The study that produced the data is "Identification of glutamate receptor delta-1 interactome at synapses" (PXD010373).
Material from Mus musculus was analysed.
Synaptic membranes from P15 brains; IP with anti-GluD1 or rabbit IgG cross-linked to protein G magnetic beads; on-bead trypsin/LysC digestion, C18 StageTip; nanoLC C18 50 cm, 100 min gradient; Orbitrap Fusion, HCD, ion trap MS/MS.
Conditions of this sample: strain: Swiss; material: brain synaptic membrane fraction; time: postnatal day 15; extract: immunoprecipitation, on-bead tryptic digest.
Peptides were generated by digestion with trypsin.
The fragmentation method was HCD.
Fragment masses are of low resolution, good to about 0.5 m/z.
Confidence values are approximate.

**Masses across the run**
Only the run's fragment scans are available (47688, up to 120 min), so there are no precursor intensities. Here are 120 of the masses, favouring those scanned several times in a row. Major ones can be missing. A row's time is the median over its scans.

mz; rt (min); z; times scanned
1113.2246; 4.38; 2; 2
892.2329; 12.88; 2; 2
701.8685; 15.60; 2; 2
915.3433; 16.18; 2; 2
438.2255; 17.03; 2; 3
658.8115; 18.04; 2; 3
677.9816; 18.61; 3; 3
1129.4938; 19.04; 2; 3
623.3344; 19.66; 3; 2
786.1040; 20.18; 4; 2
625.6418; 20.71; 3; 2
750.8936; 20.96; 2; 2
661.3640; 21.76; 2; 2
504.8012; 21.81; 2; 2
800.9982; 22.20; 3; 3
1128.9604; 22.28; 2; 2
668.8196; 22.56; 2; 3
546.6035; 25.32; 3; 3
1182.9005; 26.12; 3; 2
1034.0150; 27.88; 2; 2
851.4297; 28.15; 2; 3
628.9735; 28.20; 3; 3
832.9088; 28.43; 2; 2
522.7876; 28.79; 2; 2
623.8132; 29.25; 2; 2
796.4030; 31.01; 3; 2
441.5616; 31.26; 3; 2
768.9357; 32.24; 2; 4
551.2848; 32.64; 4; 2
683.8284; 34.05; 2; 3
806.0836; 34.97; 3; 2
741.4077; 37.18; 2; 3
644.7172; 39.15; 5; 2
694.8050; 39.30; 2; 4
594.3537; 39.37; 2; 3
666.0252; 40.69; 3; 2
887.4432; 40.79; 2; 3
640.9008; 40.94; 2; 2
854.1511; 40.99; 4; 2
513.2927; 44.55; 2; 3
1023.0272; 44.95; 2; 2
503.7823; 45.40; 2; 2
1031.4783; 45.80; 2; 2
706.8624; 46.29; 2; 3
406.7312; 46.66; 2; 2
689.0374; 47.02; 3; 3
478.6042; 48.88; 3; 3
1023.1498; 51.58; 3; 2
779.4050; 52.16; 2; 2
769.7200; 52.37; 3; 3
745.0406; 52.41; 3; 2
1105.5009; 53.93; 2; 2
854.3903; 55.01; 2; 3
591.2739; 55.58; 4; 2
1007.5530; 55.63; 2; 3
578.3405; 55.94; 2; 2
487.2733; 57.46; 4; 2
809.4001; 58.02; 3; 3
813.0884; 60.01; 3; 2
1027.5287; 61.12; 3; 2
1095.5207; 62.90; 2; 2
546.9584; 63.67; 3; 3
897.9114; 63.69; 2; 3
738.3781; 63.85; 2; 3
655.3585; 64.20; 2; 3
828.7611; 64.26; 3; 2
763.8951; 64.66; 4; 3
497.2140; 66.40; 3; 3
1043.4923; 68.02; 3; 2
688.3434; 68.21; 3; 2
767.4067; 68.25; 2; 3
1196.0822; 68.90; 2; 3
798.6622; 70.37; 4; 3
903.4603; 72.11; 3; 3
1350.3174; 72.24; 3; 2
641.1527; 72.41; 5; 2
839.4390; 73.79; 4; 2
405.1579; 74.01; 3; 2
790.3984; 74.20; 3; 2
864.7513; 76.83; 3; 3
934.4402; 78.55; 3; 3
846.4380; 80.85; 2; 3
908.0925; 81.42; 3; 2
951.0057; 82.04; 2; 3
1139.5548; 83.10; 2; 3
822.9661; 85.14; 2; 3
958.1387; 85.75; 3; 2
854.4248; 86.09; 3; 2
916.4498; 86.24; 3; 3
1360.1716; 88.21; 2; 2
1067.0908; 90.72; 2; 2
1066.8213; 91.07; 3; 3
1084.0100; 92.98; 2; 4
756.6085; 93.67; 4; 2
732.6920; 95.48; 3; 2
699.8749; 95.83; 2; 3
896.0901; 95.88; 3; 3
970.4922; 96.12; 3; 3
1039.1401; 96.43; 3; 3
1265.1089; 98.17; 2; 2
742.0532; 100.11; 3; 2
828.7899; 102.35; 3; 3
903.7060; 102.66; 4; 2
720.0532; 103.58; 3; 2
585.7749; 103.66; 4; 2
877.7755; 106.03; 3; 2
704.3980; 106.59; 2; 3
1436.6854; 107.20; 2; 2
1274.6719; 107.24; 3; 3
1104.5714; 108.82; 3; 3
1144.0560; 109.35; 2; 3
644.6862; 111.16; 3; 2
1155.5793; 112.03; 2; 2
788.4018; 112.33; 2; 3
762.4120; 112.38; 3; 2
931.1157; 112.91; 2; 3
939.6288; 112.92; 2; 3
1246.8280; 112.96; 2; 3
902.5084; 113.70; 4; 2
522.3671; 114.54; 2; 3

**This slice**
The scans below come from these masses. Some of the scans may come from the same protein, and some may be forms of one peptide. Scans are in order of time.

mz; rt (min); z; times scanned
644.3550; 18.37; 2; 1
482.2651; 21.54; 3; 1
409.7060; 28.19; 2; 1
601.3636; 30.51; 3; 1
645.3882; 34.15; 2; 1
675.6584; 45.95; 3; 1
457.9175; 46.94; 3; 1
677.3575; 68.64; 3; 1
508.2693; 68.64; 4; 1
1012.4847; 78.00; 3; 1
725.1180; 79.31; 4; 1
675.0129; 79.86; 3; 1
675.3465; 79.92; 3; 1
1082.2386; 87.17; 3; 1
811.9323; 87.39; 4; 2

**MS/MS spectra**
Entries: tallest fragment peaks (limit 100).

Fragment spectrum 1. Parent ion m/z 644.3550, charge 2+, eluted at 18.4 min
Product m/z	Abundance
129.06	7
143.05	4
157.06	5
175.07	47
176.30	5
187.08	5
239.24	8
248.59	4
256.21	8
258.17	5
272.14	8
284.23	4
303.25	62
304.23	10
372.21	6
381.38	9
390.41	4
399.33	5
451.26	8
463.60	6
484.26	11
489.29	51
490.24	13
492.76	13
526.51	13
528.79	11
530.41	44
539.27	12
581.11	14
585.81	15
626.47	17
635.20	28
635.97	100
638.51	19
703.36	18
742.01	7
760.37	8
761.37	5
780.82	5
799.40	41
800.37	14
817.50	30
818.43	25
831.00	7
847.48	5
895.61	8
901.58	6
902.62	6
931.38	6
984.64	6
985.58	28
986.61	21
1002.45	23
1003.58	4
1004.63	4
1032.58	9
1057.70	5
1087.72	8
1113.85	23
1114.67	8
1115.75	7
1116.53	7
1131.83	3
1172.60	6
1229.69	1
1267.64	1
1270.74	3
Proposed sequence: RVTQKEELER, 0.99
Marked peaks: a1 at 129.06, y1-H2O at 157.06, y1 at 175.07, b2-NH3 at 239.24, b2 at 256.21, y3-H2O at 399.33, b8++ at 492.76, precursor-H2O++ at 635.20, y7 at 931.38, b8 at 984.64, y8 at 1032.58

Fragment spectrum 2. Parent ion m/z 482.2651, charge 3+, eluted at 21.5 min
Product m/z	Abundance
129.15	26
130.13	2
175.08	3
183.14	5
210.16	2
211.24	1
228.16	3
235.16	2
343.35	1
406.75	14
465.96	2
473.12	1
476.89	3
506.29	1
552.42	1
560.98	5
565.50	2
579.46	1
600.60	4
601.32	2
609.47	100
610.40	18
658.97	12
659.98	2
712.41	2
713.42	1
Proposed sequence: KVPHRDFYNIR, 0.99
Marked peaks: y1 at 175.08, b2 at 228.16, y9+++ at 406.75, y8++ at 560.98, y9++ at 609.47, y10++ at 658.97, y5 at 712.41

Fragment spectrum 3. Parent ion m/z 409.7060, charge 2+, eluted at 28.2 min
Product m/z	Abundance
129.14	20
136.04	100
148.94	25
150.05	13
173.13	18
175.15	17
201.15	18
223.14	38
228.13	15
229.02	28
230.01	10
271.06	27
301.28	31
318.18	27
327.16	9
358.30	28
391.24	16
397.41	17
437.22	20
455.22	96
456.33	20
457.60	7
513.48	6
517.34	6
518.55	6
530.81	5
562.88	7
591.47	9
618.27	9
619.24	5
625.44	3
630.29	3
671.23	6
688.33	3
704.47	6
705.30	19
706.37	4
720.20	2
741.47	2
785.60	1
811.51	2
Proposed sequence: [+42.0106]-ASYPGPGK, 0.99
Marked peaks: y1-H2O at 129.14, immonium Y at 136.04, a2 at 173.13, b2 at 201.15, y5++ at 228.13, y3 at 301.28, y4 at 358.30, y5 at 455.22, y5 M+1 at 456.33, y6 at 618.27, y7-NH3 at 688.33, y7 at 705.30, y7 M+1 at 706.37

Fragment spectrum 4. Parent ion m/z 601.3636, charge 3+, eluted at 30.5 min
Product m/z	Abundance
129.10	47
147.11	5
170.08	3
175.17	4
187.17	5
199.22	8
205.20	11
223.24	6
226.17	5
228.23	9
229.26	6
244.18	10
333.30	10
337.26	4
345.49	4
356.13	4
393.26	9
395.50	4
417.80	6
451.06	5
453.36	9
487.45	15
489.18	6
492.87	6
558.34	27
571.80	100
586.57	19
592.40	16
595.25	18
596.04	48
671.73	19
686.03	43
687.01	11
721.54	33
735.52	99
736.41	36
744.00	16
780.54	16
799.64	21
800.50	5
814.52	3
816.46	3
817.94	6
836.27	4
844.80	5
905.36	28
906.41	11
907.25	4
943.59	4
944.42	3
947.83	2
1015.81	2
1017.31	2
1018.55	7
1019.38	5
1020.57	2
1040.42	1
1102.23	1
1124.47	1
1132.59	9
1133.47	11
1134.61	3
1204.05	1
Proposed sequence: LHGRTLRPALVGVVKDA, 0.98
Marked peaks: y2-H2O at 187.17, y2 at 205.20, a2 at 223.24, y3 at 333.30, b7++ at 417.80, b9-H2O++ at 492.87, b10++ at 558.34, b16+++ at 571.80, b13++ at 686.03, b14++ at 735.52, b15++ at 799.64, y16-H2O++ at 836.27

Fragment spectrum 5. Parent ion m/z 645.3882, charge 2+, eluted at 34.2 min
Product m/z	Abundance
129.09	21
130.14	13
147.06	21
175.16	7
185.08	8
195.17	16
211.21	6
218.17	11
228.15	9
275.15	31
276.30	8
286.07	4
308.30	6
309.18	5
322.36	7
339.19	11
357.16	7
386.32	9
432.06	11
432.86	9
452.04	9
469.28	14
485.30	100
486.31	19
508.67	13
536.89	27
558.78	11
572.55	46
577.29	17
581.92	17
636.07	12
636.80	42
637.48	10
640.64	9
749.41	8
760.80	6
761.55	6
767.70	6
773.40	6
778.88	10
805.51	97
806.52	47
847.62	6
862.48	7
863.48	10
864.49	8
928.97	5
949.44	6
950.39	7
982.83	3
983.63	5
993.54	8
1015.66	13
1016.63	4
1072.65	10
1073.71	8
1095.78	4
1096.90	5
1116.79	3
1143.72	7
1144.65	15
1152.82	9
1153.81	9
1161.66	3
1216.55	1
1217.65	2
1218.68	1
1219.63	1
Proposed sequence: HGLLRLDPIGAK, 0.99
Marked peaks: y1-H2O at 129.09, y1 at 147.06, b2 at 195.17, y2 at 218.17, y3 at 275.15, b3 at 308.30, y7++ at 357.16, y5 at 485.30, y5 M+1 at 486.31, b10++ at 536.89, b11++ at 572.55, b5 at 577.29, precursor-H2O++ at 636.80, b7 at 805.51, b7 M+1 at 806.52, b9 at 1015.66, b9 M+1 at 1016.63, b10 at 1072.65, b10 M+1 at 1073.71, y10 at 1095.78, b11 at 1143.72, y11 at 1152.82

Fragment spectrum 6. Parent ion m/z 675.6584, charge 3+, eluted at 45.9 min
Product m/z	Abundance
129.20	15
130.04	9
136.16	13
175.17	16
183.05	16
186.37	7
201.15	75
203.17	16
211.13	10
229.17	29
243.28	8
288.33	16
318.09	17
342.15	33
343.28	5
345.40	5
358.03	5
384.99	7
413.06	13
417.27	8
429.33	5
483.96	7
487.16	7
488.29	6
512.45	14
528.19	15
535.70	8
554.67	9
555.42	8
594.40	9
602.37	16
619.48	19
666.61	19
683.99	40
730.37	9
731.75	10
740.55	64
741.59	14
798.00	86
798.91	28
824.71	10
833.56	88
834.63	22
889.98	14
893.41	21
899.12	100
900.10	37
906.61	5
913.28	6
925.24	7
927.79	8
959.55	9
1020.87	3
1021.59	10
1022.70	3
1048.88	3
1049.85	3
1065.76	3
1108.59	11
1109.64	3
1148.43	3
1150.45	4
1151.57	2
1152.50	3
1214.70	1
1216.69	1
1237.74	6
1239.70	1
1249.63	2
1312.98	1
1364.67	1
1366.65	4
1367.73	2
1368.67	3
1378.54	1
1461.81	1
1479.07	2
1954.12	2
Proposed sequence: EVMADLEESKYQNAELR, 0.99
Marked peaks: immonium Y at 136.16, y1 at 175.17, a2 at 201.15, b2-H2O at 211.13, b2 at 229.17, y2 at 288.33, b3-H2O at 342.15, y3 at 417.27, b5-H2O at 528.19, y9++ at 554.67, y5 at 602.37, y10++ at 619.48, y11++ at 683.99, y6 at 730.37, y12++ at 740.55, y13++ at 798.00, y14++ at 833.56, y15-H2O++ at 889.98, y7 at 893.41, y15++ at 899.12, y8 at 1021.59, y8 M+1 at 1022.70, y9 at 1108.59, y9 M+1 at 1109.64, y10 at 1237.74, y11 at 1366.65, y11 M+1 at 1367.73

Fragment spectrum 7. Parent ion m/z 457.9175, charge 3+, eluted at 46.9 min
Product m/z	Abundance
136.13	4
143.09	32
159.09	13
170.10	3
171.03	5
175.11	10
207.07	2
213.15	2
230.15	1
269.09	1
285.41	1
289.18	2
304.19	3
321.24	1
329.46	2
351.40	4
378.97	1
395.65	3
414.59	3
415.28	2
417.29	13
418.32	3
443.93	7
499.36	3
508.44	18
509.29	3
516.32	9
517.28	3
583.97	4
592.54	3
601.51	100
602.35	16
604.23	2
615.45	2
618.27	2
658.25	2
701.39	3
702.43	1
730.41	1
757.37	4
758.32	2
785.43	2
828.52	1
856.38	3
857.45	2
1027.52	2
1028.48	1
Proposed sequence: GLWERDVVLER, 0.99
Marked peaks: a2 at 143.09, immonium W at 159.09, b2 at 171.03, y1 at 175.11, y2 at 304.19, y3 at 417.29, y3 M+1 at 418.32, y7++ at 443.93, y8++ at 508.44, y4 at 516.32, y4 M+1 at 517.28, y9-H2O++ at 592.54, y9++ at 601.51, y6 at 730.41, b6 at 757.37, b6 M+1 at 758.32, b7 at 856.38, b7 M+1 at 857.45

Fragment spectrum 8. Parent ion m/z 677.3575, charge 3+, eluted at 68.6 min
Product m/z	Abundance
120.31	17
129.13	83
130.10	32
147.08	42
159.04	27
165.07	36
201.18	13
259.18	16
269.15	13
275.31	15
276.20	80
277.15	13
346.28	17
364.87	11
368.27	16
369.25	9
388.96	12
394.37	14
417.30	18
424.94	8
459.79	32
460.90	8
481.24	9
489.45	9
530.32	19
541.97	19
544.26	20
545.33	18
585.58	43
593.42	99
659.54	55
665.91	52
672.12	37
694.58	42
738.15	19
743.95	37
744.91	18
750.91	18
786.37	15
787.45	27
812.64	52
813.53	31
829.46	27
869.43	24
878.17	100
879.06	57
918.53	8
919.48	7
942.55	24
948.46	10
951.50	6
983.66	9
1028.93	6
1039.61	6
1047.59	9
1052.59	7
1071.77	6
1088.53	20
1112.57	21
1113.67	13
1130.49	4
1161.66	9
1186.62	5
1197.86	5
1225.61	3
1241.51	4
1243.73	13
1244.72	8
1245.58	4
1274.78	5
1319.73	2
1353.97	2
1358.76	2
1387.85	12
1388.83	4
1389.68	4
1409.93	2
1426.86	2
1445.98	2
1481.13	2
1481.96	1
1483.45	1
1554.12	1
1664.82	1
Proposed sequence: FQMHVLLNEMKELAAQK, 0.99
Marked peaks: y1-H2O at 129.13, y1 at 147.08, b2-NH3 at 259.18, y2 at 275.31, b2 at 276.20, y3 at 346.28, y7++ at 394.37, y4 at 417.30, y8++ at 459.79, y5 at 530.32, y14+++ at 541.97, b4 at 544.26, y6 at 659.54, y12++ at 694.58, y13++ at 743.95, b12++ at 750.91, y7 at 787.45, y14++ at 812.64, y15++ at 878.17, y8 at 918.53, b8 at 983.66, y9 at 1047.59, b9 at 1112.57, b9 M+1 at 1113.67, y10 at 1161.66, b10-H2O at 1225.61, b10 at 1243.73, b10 M+1 at 1244.72, y11 at 1274.78, y12 at 1387.85, y12 M+1 at 1388.83

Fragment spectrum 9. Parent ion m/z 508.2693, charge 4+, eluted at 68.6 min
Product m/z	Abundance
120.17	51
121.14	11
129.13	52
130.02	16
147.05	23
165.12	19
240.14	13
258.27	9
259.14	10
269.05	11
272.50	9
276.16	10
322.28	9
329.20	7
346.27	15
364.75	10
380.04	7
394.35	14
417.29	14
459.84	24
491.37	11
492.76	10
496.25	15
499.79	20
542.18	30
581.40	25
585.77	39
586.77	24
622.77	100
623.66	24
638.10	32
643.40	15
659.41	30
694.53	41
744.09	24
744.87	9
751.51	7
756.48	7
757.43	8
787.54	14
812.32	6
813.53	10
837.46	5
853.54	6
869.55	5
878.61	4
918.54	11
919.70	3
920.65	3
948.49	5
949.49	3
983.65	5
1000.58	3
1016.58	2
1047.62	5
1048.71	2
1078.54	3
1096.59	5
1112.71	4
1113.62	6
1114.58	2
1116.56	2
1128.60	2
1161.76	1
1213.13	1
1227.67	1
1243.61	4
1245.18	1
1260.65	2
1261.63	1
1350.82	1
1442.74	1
The same neutral mass as scan 8, in a different charge state and at about the same time. Recurring here: that scan's y7, y7++, y8, y8++, y9, y12++, y13++ and y14+++.
Proposed sequence: FQMHVLLNEMKELAAQK, 0.99
Marked peaks: immonium F at 120.17, y1-H2O at 129.13, y1 at 147.05, y2-NH3 or b2-H2O at 258.27, b2-NH3 at 259.14, b2 at 276.16, b5++ at 322.28, y3-NH3 at 329.20, y3 at 346.27, y7++ at 394.35, y4 at 417.29, y8++ at 459.84, b8++ at 492.76, y14+++ at 542.18, y10++ at 581.40, y15+++ at 585.77, y11++ at 638.10, b5 at 643.40, y6 at 659.41, y12++ at 694.53, y13++ at 744.09, b6 at 756.48, y7 at 787.54, b7 at 869.55, y8 at 918.54, y8 M+1 at 919.70, b8 at 983.65, y9 at 1047.62, y9 M+1 at 1048.71, b9 at 1112.71, b10 at 1243.61

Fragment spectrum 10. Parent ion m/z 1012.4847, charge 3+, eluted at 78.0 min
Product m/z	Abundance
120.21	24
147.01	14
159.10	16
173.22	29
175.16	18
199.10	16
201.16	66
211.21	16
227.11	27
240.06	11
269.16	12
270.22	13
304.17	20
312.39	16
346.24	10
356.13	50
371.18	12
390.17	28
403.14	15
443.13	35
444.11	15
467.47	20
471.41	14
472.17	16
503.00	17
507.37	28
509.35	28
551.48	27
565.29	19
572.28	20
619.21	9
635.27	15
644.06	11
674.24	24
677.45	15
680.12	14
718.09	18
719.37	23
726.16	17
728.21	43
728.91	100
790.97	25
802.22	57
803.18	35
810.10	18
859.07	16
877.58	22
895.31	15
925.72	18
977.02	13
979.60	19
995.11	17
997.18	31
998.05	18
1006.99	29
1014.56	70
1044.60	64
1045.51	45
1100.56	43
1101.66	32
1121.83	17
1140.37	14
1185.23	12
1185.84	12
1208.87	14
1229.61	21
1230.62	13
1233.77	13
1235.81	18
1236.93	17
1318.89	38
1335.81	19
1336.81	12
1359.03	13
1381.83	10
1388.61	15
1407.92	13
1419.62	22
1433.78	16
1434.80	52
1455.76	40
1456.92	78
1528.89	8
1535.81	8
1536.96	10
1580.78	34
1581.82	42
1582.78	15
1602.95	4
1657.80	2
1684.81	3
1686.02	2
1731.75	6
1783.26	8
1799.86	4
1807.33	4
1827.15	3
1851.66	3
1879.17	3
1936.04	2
Proposed sequence: SLAESELRSAPYEFPEESPIEQLEER, 0.99
Marked peaks: immonium F at 120.21, a2 at 173.22, y1 at 175.16, b2 at 201.16, y2 at 304.17, y8++ at 507.37, y5 at 674.24, y11++ at 680.12, b14++ at 790.97, y13++ at 802.22, b10 at 1044.60, b10 M+1 at 1045.51, y9 at 1100.56, y9 M+1 at 1101.66, y10 at 1229.61, y10 M+1 at 1230.62, b13 at 1433.78, y12 at 1455.76, b14 at 1580.78, b14 M+1 at 1581.82, y13 at 1602.95, y14 at 1731.75, b17 at 1936.04

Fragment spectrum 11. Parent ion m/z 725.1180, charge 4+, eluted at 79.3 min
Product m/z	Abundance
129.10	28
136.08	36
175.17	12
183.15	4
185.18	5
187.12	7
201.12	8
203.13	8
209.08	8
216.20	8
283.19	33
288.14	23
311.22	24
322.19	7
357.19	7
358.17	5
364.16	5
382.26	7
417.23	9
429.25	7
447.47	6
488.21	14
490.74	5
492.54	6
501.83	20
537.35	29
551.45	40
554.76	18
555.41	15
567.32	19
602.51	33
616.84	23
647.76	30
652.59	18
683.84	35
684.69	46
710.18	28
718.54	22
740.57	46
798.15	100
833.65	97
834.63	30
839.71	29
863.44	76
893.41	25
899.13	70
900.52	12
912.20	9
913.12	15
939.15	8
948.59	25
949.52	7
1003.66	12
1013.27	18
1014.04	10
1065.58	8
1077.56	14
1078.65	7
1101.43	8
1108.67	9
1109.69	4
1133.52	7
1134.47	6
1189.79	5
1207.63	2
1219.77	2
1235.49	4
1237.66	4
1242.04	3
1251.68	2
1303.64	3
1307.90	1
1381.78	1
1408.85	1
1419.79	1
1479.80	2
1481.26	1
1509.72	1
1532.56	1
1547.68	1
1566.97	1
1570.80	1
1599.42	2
Against scan 6, this peptide measures about 872.49 Da heavier. Shared peaks include scan 6's y7, y9, y10, y11++, y12++, y13++, y14++ and y15++. Shifted by that mass: scan 6's b2 to 1101.43 (b9 here).
Proposed sequence: YFAHIIKEVMADLEESKYQNAELR, 0.99
Marked peaks: immonium Y at 136.08, y1 at 175.17, y3++ at 209.08, a2 at 283.19, y2 at 288.14, b2 at 311.22, b3-H2O at 364.16, b3 at 382.26, y3 at 417.23, y7++ at 447.47, y4 at 488.21, b8++ at 501.83, b9++ at 551.45, y9++ or b14+++ at 554.76, y5 at 602.51, b10++ at 616.84, b11++ at 652.59, y11++ at 683.84, b12++ at 710.18, y18+++ at 718.54, y12++ at 740.57, y13++ at 798.15, y14++ at 833.65, y21+++ at 839.71, y22+++ at 863.44, y7 at 893.41, y15++ at 899.13, y23+++ at 912.20, b16++ at 939.15, y16++ at 948.59, y17++ at 1013.27, b9 at 1101.43, y9 at 1108.67, y9 M+1 at 1109.69, y19++ at 1133.52, y10 at 1237.66, b11 at 1303.64, y12 at 1479.80

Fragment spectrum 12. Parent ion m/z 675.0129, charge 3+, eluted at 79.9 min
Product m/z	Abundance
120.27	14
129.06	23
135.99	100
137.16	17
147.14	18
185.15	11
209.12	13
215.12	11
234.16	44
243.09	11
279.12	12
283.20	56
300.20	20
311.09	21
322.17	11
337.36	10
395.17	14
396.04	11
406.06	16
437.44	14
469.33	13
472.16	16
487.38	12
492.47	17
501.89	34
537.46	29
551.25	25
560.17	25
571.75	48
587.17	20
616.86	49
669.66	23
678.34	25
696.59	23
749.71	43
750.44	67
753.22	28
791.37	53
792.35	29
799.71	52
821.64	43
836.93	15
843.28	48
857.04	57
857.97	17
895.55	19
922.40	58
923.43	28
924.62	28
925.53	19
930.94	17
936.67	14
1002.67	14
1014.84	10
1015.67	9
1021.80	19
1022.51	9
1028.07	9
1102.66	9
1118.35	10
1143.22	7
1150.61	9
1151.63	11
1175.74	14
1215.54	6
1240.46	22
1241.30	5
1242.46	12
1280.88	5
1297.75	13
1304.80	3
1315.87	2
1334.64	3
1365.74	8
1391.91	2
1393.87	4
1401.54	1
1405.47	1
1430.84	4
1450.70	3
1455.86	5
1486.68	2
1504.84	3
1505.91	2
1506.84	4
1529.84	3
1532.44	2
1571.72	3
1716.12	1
Relative to scan 11, the neutral mass is about 874.43 Da lighter. The peaks in common include that scan's b2, b8++, b9++ and b10++. Moved by the same mass, divided by the ion's charge: that scan's y9 to 234.16 (y2 here), y19++ to 696.59 (y12++ here), y22+++ to 571.75 (y15+++ here).
Proposed sequence: YFAHIIKEVMADLEESK, 0.99
Marked peaks: immonium F at 120.27, y1-H2O at 129.06, immonium Y at 135.99, y1 at 147.14, y2 at 234.16, a2 at 283.20, b2 at 311.09, b7++ at 437.44, b8++ at 501.89, b9++ at 551.25, y15+++ at 571.75, b10++ at 616.86, y12++ at 696.59, y13++ at 753.22, y7 at 791.37, y7 M+1 at 792.35, y14++ at 821.64, y15++ at 857.04, b15++ at 895.55, y8 at 922.40, y8 M+1 at 923.43, b8 at 1002.67, y10 at 1150.61, b10-NH3 at 1215.54, y12 at 1391.91, y13-H2O at 1486.68, y13 at 1504.84, y13 M+1 at 1505.91

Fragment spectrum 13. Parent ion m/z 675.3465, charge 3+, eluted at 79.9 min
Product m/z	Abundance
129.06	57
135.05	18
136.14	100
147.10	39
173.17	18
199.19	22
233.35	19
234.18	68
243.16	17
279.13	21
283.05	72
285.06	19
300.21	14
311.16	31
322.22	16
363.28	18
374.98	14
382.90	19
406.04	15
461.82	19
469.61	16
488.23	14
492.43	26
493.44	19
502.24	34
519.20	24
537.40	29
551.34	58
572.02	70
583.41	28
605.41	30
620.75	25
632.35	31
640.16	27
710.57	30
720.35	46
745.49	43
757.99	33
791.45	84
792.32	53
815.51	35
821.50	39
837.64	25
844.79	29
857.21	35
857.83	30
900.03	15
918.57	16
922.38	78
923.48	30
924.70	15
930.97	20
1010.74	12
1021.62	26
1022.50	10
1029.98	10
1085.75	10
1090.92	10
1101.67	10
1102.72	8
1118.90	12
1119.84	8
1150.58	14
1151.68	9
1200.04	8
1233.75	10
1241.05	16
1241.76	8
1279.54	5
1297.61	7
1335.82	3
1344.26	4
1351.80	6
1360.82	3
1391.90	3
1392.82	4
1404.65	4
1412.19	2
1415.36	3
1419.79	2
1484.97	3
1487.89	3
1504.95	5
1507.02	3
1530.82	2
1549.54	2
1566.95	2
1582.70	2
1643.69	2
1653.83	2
Proposed sequence: YFAHIIKEVMADLEESK with an M+1 precursor, 0.99
Marked peaks: y1-H2O at 129.06, immonium Y at 136.14, y1 at 147.10, y2 at 234.18, a2 at 283.05, b2 at 311.16, y3 at 363.28, y8++ at 461.82, b4 at 519.20, b9++ at 551.34, y15+++ at 572.02, y5 at 605.41, b5 at 632.35, y11++ at 640.16, y6 at 720.35, b6 at 745.49, y7 at 791.45, y7 M+1 at 792.32, y14++ at 821.50, y15++ at 857.21, y8 at 922.38, y8 M+1 at 923.48, y16++ at 930.97, y9 at 1021.62, y9 M+1 at 1022.50, b9 at 1101.67, b9 M+1 at 1102.72, y10 at 1150.58, y10 M+1 at 1151.68, y12 at 1391.90, y12 M+1 at 1392.82, y13-NH3 at 1487.89, y13 at 1504.95

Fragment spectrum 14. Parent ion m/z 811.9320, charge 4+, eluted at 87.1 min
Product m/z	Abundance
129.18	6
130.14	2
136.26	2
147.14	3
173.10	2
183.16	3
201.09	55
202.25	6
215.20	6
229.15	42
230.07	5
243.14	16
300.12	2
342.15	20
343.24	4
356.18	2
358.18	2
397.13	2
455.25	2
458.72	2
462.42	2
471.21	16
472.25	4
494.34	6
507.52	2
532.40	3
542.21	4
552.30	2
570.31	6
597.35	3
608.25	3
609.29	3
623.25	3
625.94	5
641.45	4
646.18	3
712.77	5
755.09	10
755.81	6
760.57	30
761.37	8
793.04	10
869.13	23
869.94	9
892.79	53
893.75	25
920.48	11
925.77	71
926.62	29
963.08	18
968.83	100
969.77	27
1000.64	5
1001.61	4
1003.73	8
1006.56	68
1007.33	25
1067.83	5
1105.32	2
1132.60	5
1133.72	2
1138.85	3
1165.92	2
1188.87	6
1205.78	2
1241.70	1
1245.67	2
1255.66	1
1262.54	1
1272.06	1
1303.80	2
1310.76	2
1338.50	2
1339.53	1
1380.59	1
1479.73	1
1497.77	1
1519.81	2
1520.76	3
Proposed sequence: DLLEVADILEKATQSVPKEEISNNNPHLK, 0.99
Marked peaks: y1-H2O at 129.18, y1 at 147.14, a2 at 201.09, b2 at 229.15, y2-NH3 at 243.14, b3 at 342.15, y8++ at 462.42, b4 at 471.21, b4 M+1 at 472.25, y4 at 494.34, b5-H2O at 552.30, b5 at 570.31, y5 at 608.25, b6-H2O at 623.25, b6 at 641.45, y20+++ at 755.09, y13++ at 760.57, y21+++ at 793.04, y23+++ at 869.13, y24+++ at 892.79, y25+++ at 925.77, y26+++ at 968.83, y18++ at 1003.73, y27+++ at 1006.56, y19++ at 1067.83, b20++ at 1105.32, y21++ at 1188.87, b12 at 1310.76, y24++ at 1338.50, y13 at 1519.81

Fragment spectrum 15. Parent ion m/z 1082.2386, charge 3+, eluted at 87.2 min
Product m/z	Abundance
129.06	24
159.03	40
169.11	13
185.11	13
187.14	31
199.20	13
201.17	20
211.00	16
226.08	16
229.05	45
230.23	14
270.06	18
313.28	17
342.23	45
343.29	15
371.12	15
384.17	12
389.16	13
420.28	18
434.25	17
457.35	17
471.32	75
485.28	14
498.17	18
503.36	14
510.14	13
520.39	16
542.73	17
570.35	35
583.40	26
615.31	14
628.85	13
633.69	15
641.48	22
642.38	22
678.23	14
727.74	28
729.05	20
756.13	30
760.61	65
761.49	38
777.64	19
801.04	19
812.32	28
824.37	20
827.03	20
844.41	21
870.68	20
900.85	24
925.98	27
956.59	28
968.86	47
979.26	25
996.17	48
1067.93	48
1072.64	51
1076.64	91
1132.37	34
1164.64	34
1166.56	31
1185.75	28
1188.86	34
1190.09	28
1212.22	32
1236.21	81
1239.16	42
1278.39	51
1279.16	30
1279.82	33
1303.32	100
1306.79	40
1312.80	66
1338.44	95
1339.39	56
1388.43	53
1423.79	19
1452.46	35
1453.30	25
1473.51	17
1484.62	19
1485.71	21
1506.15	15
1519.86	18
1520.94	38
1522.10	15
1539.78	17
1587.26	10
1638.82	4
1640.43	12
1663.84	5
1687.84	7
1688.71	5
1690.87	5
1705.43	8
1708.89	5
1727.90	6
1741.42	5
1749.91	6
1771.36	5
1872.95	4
Same neutral mass as scan 14, in a different charge state and at about the same time. The peaks in common include scan 14's b5, b6, y13, y13++, y19++, y21++, y24++ and y26+++.
Proposed sequence: DLLEVADILEKATQSVPKEEISNNNPHLK, 0.90
Marked peaks: y1-H2O at 129.06, y3++ at 199.20, a2 at 201.17, b2-H2O at 211.00, b2 at 229.05, b3 at 342.23, b4 at 471.32, b5 at 570.35, y10++ at 583.40, b6 at 641.48, y13++ at 760.61, y14-H2O++ at 801.04, y26+++ at 968.86, b27+++ at 996.17, y19++ at 1067.93, precursor-H2O+++ at 1076.64, y20++ at 1132.37, y21++ at 1188.86, y24++ at 1338.44, y26++ at 1452.46, y13 at 1519.86, b14 at 1539.78, y15-H2O at 1687.84, y15-H2O M+1 at 1688.71, b16-NH3 at 1708.89

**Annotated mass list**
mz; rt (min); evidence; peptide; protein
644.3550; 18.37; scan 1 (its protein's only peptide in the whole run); RVTQKEELER; Mafk (rests on one peptide)
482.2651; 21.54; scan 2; KVPHRDFYNIR; Ampd2
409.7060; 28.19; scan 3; [+42.0106]-ASYPGPGK; Ampd2
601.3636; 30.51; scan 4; LHGRTLRPALVGVVKDA; Grpel1
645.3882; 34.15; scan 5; HGLLRLDPIGAK; Grpel1
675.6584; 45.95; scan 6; EVMADLEESKYQNAELR; Ampd2
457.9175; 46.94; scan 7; GLWERDVVLER; Ampd2
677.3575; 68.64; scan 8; FQMHVLLNEMKELAAQK; Ampd2
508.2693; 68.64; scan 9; FQMHVLLNEMKELAAQK; Ampd2
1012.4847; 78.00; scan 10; SLAESELRSAPYEFPEESPIEQLEER; Ampd2
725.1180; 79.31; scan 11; YFAHIIKEVMADLEESKYQNAELR; Ampd2
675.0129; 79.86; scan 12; YFAHIIKEVMADLEESK; Ampd2
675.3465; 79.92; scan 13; YFAHIIKEVMADLEESK with an M+1 precursor; Ampd2
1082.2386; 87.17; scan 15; DLLEVADILEKATQSVPKEEISNNNPHLK; Grpel1
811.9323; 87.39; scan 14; DLLEVADILEKATQSVPKEEISNNNPHLK; Grpel1

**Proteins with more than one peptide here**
- Scans 2, 3, 6, 7, 8, 9, 10, 11, 12 and 13: 8 peptides of AMP deaminase 2 (Ampd2, Q9DBT5). These scans cover residues 2-9, 79-104, 153-163, 332-359 and 463-486 of its 824 residues.
- Scans 4, 5, 14 and 15: 3 peptides of GrpE protein homolog 1, mitochondrial (Grpel1, Q99LP6). These scans cover residues 110-138, 158-169 and 201-217 of its 217 residues.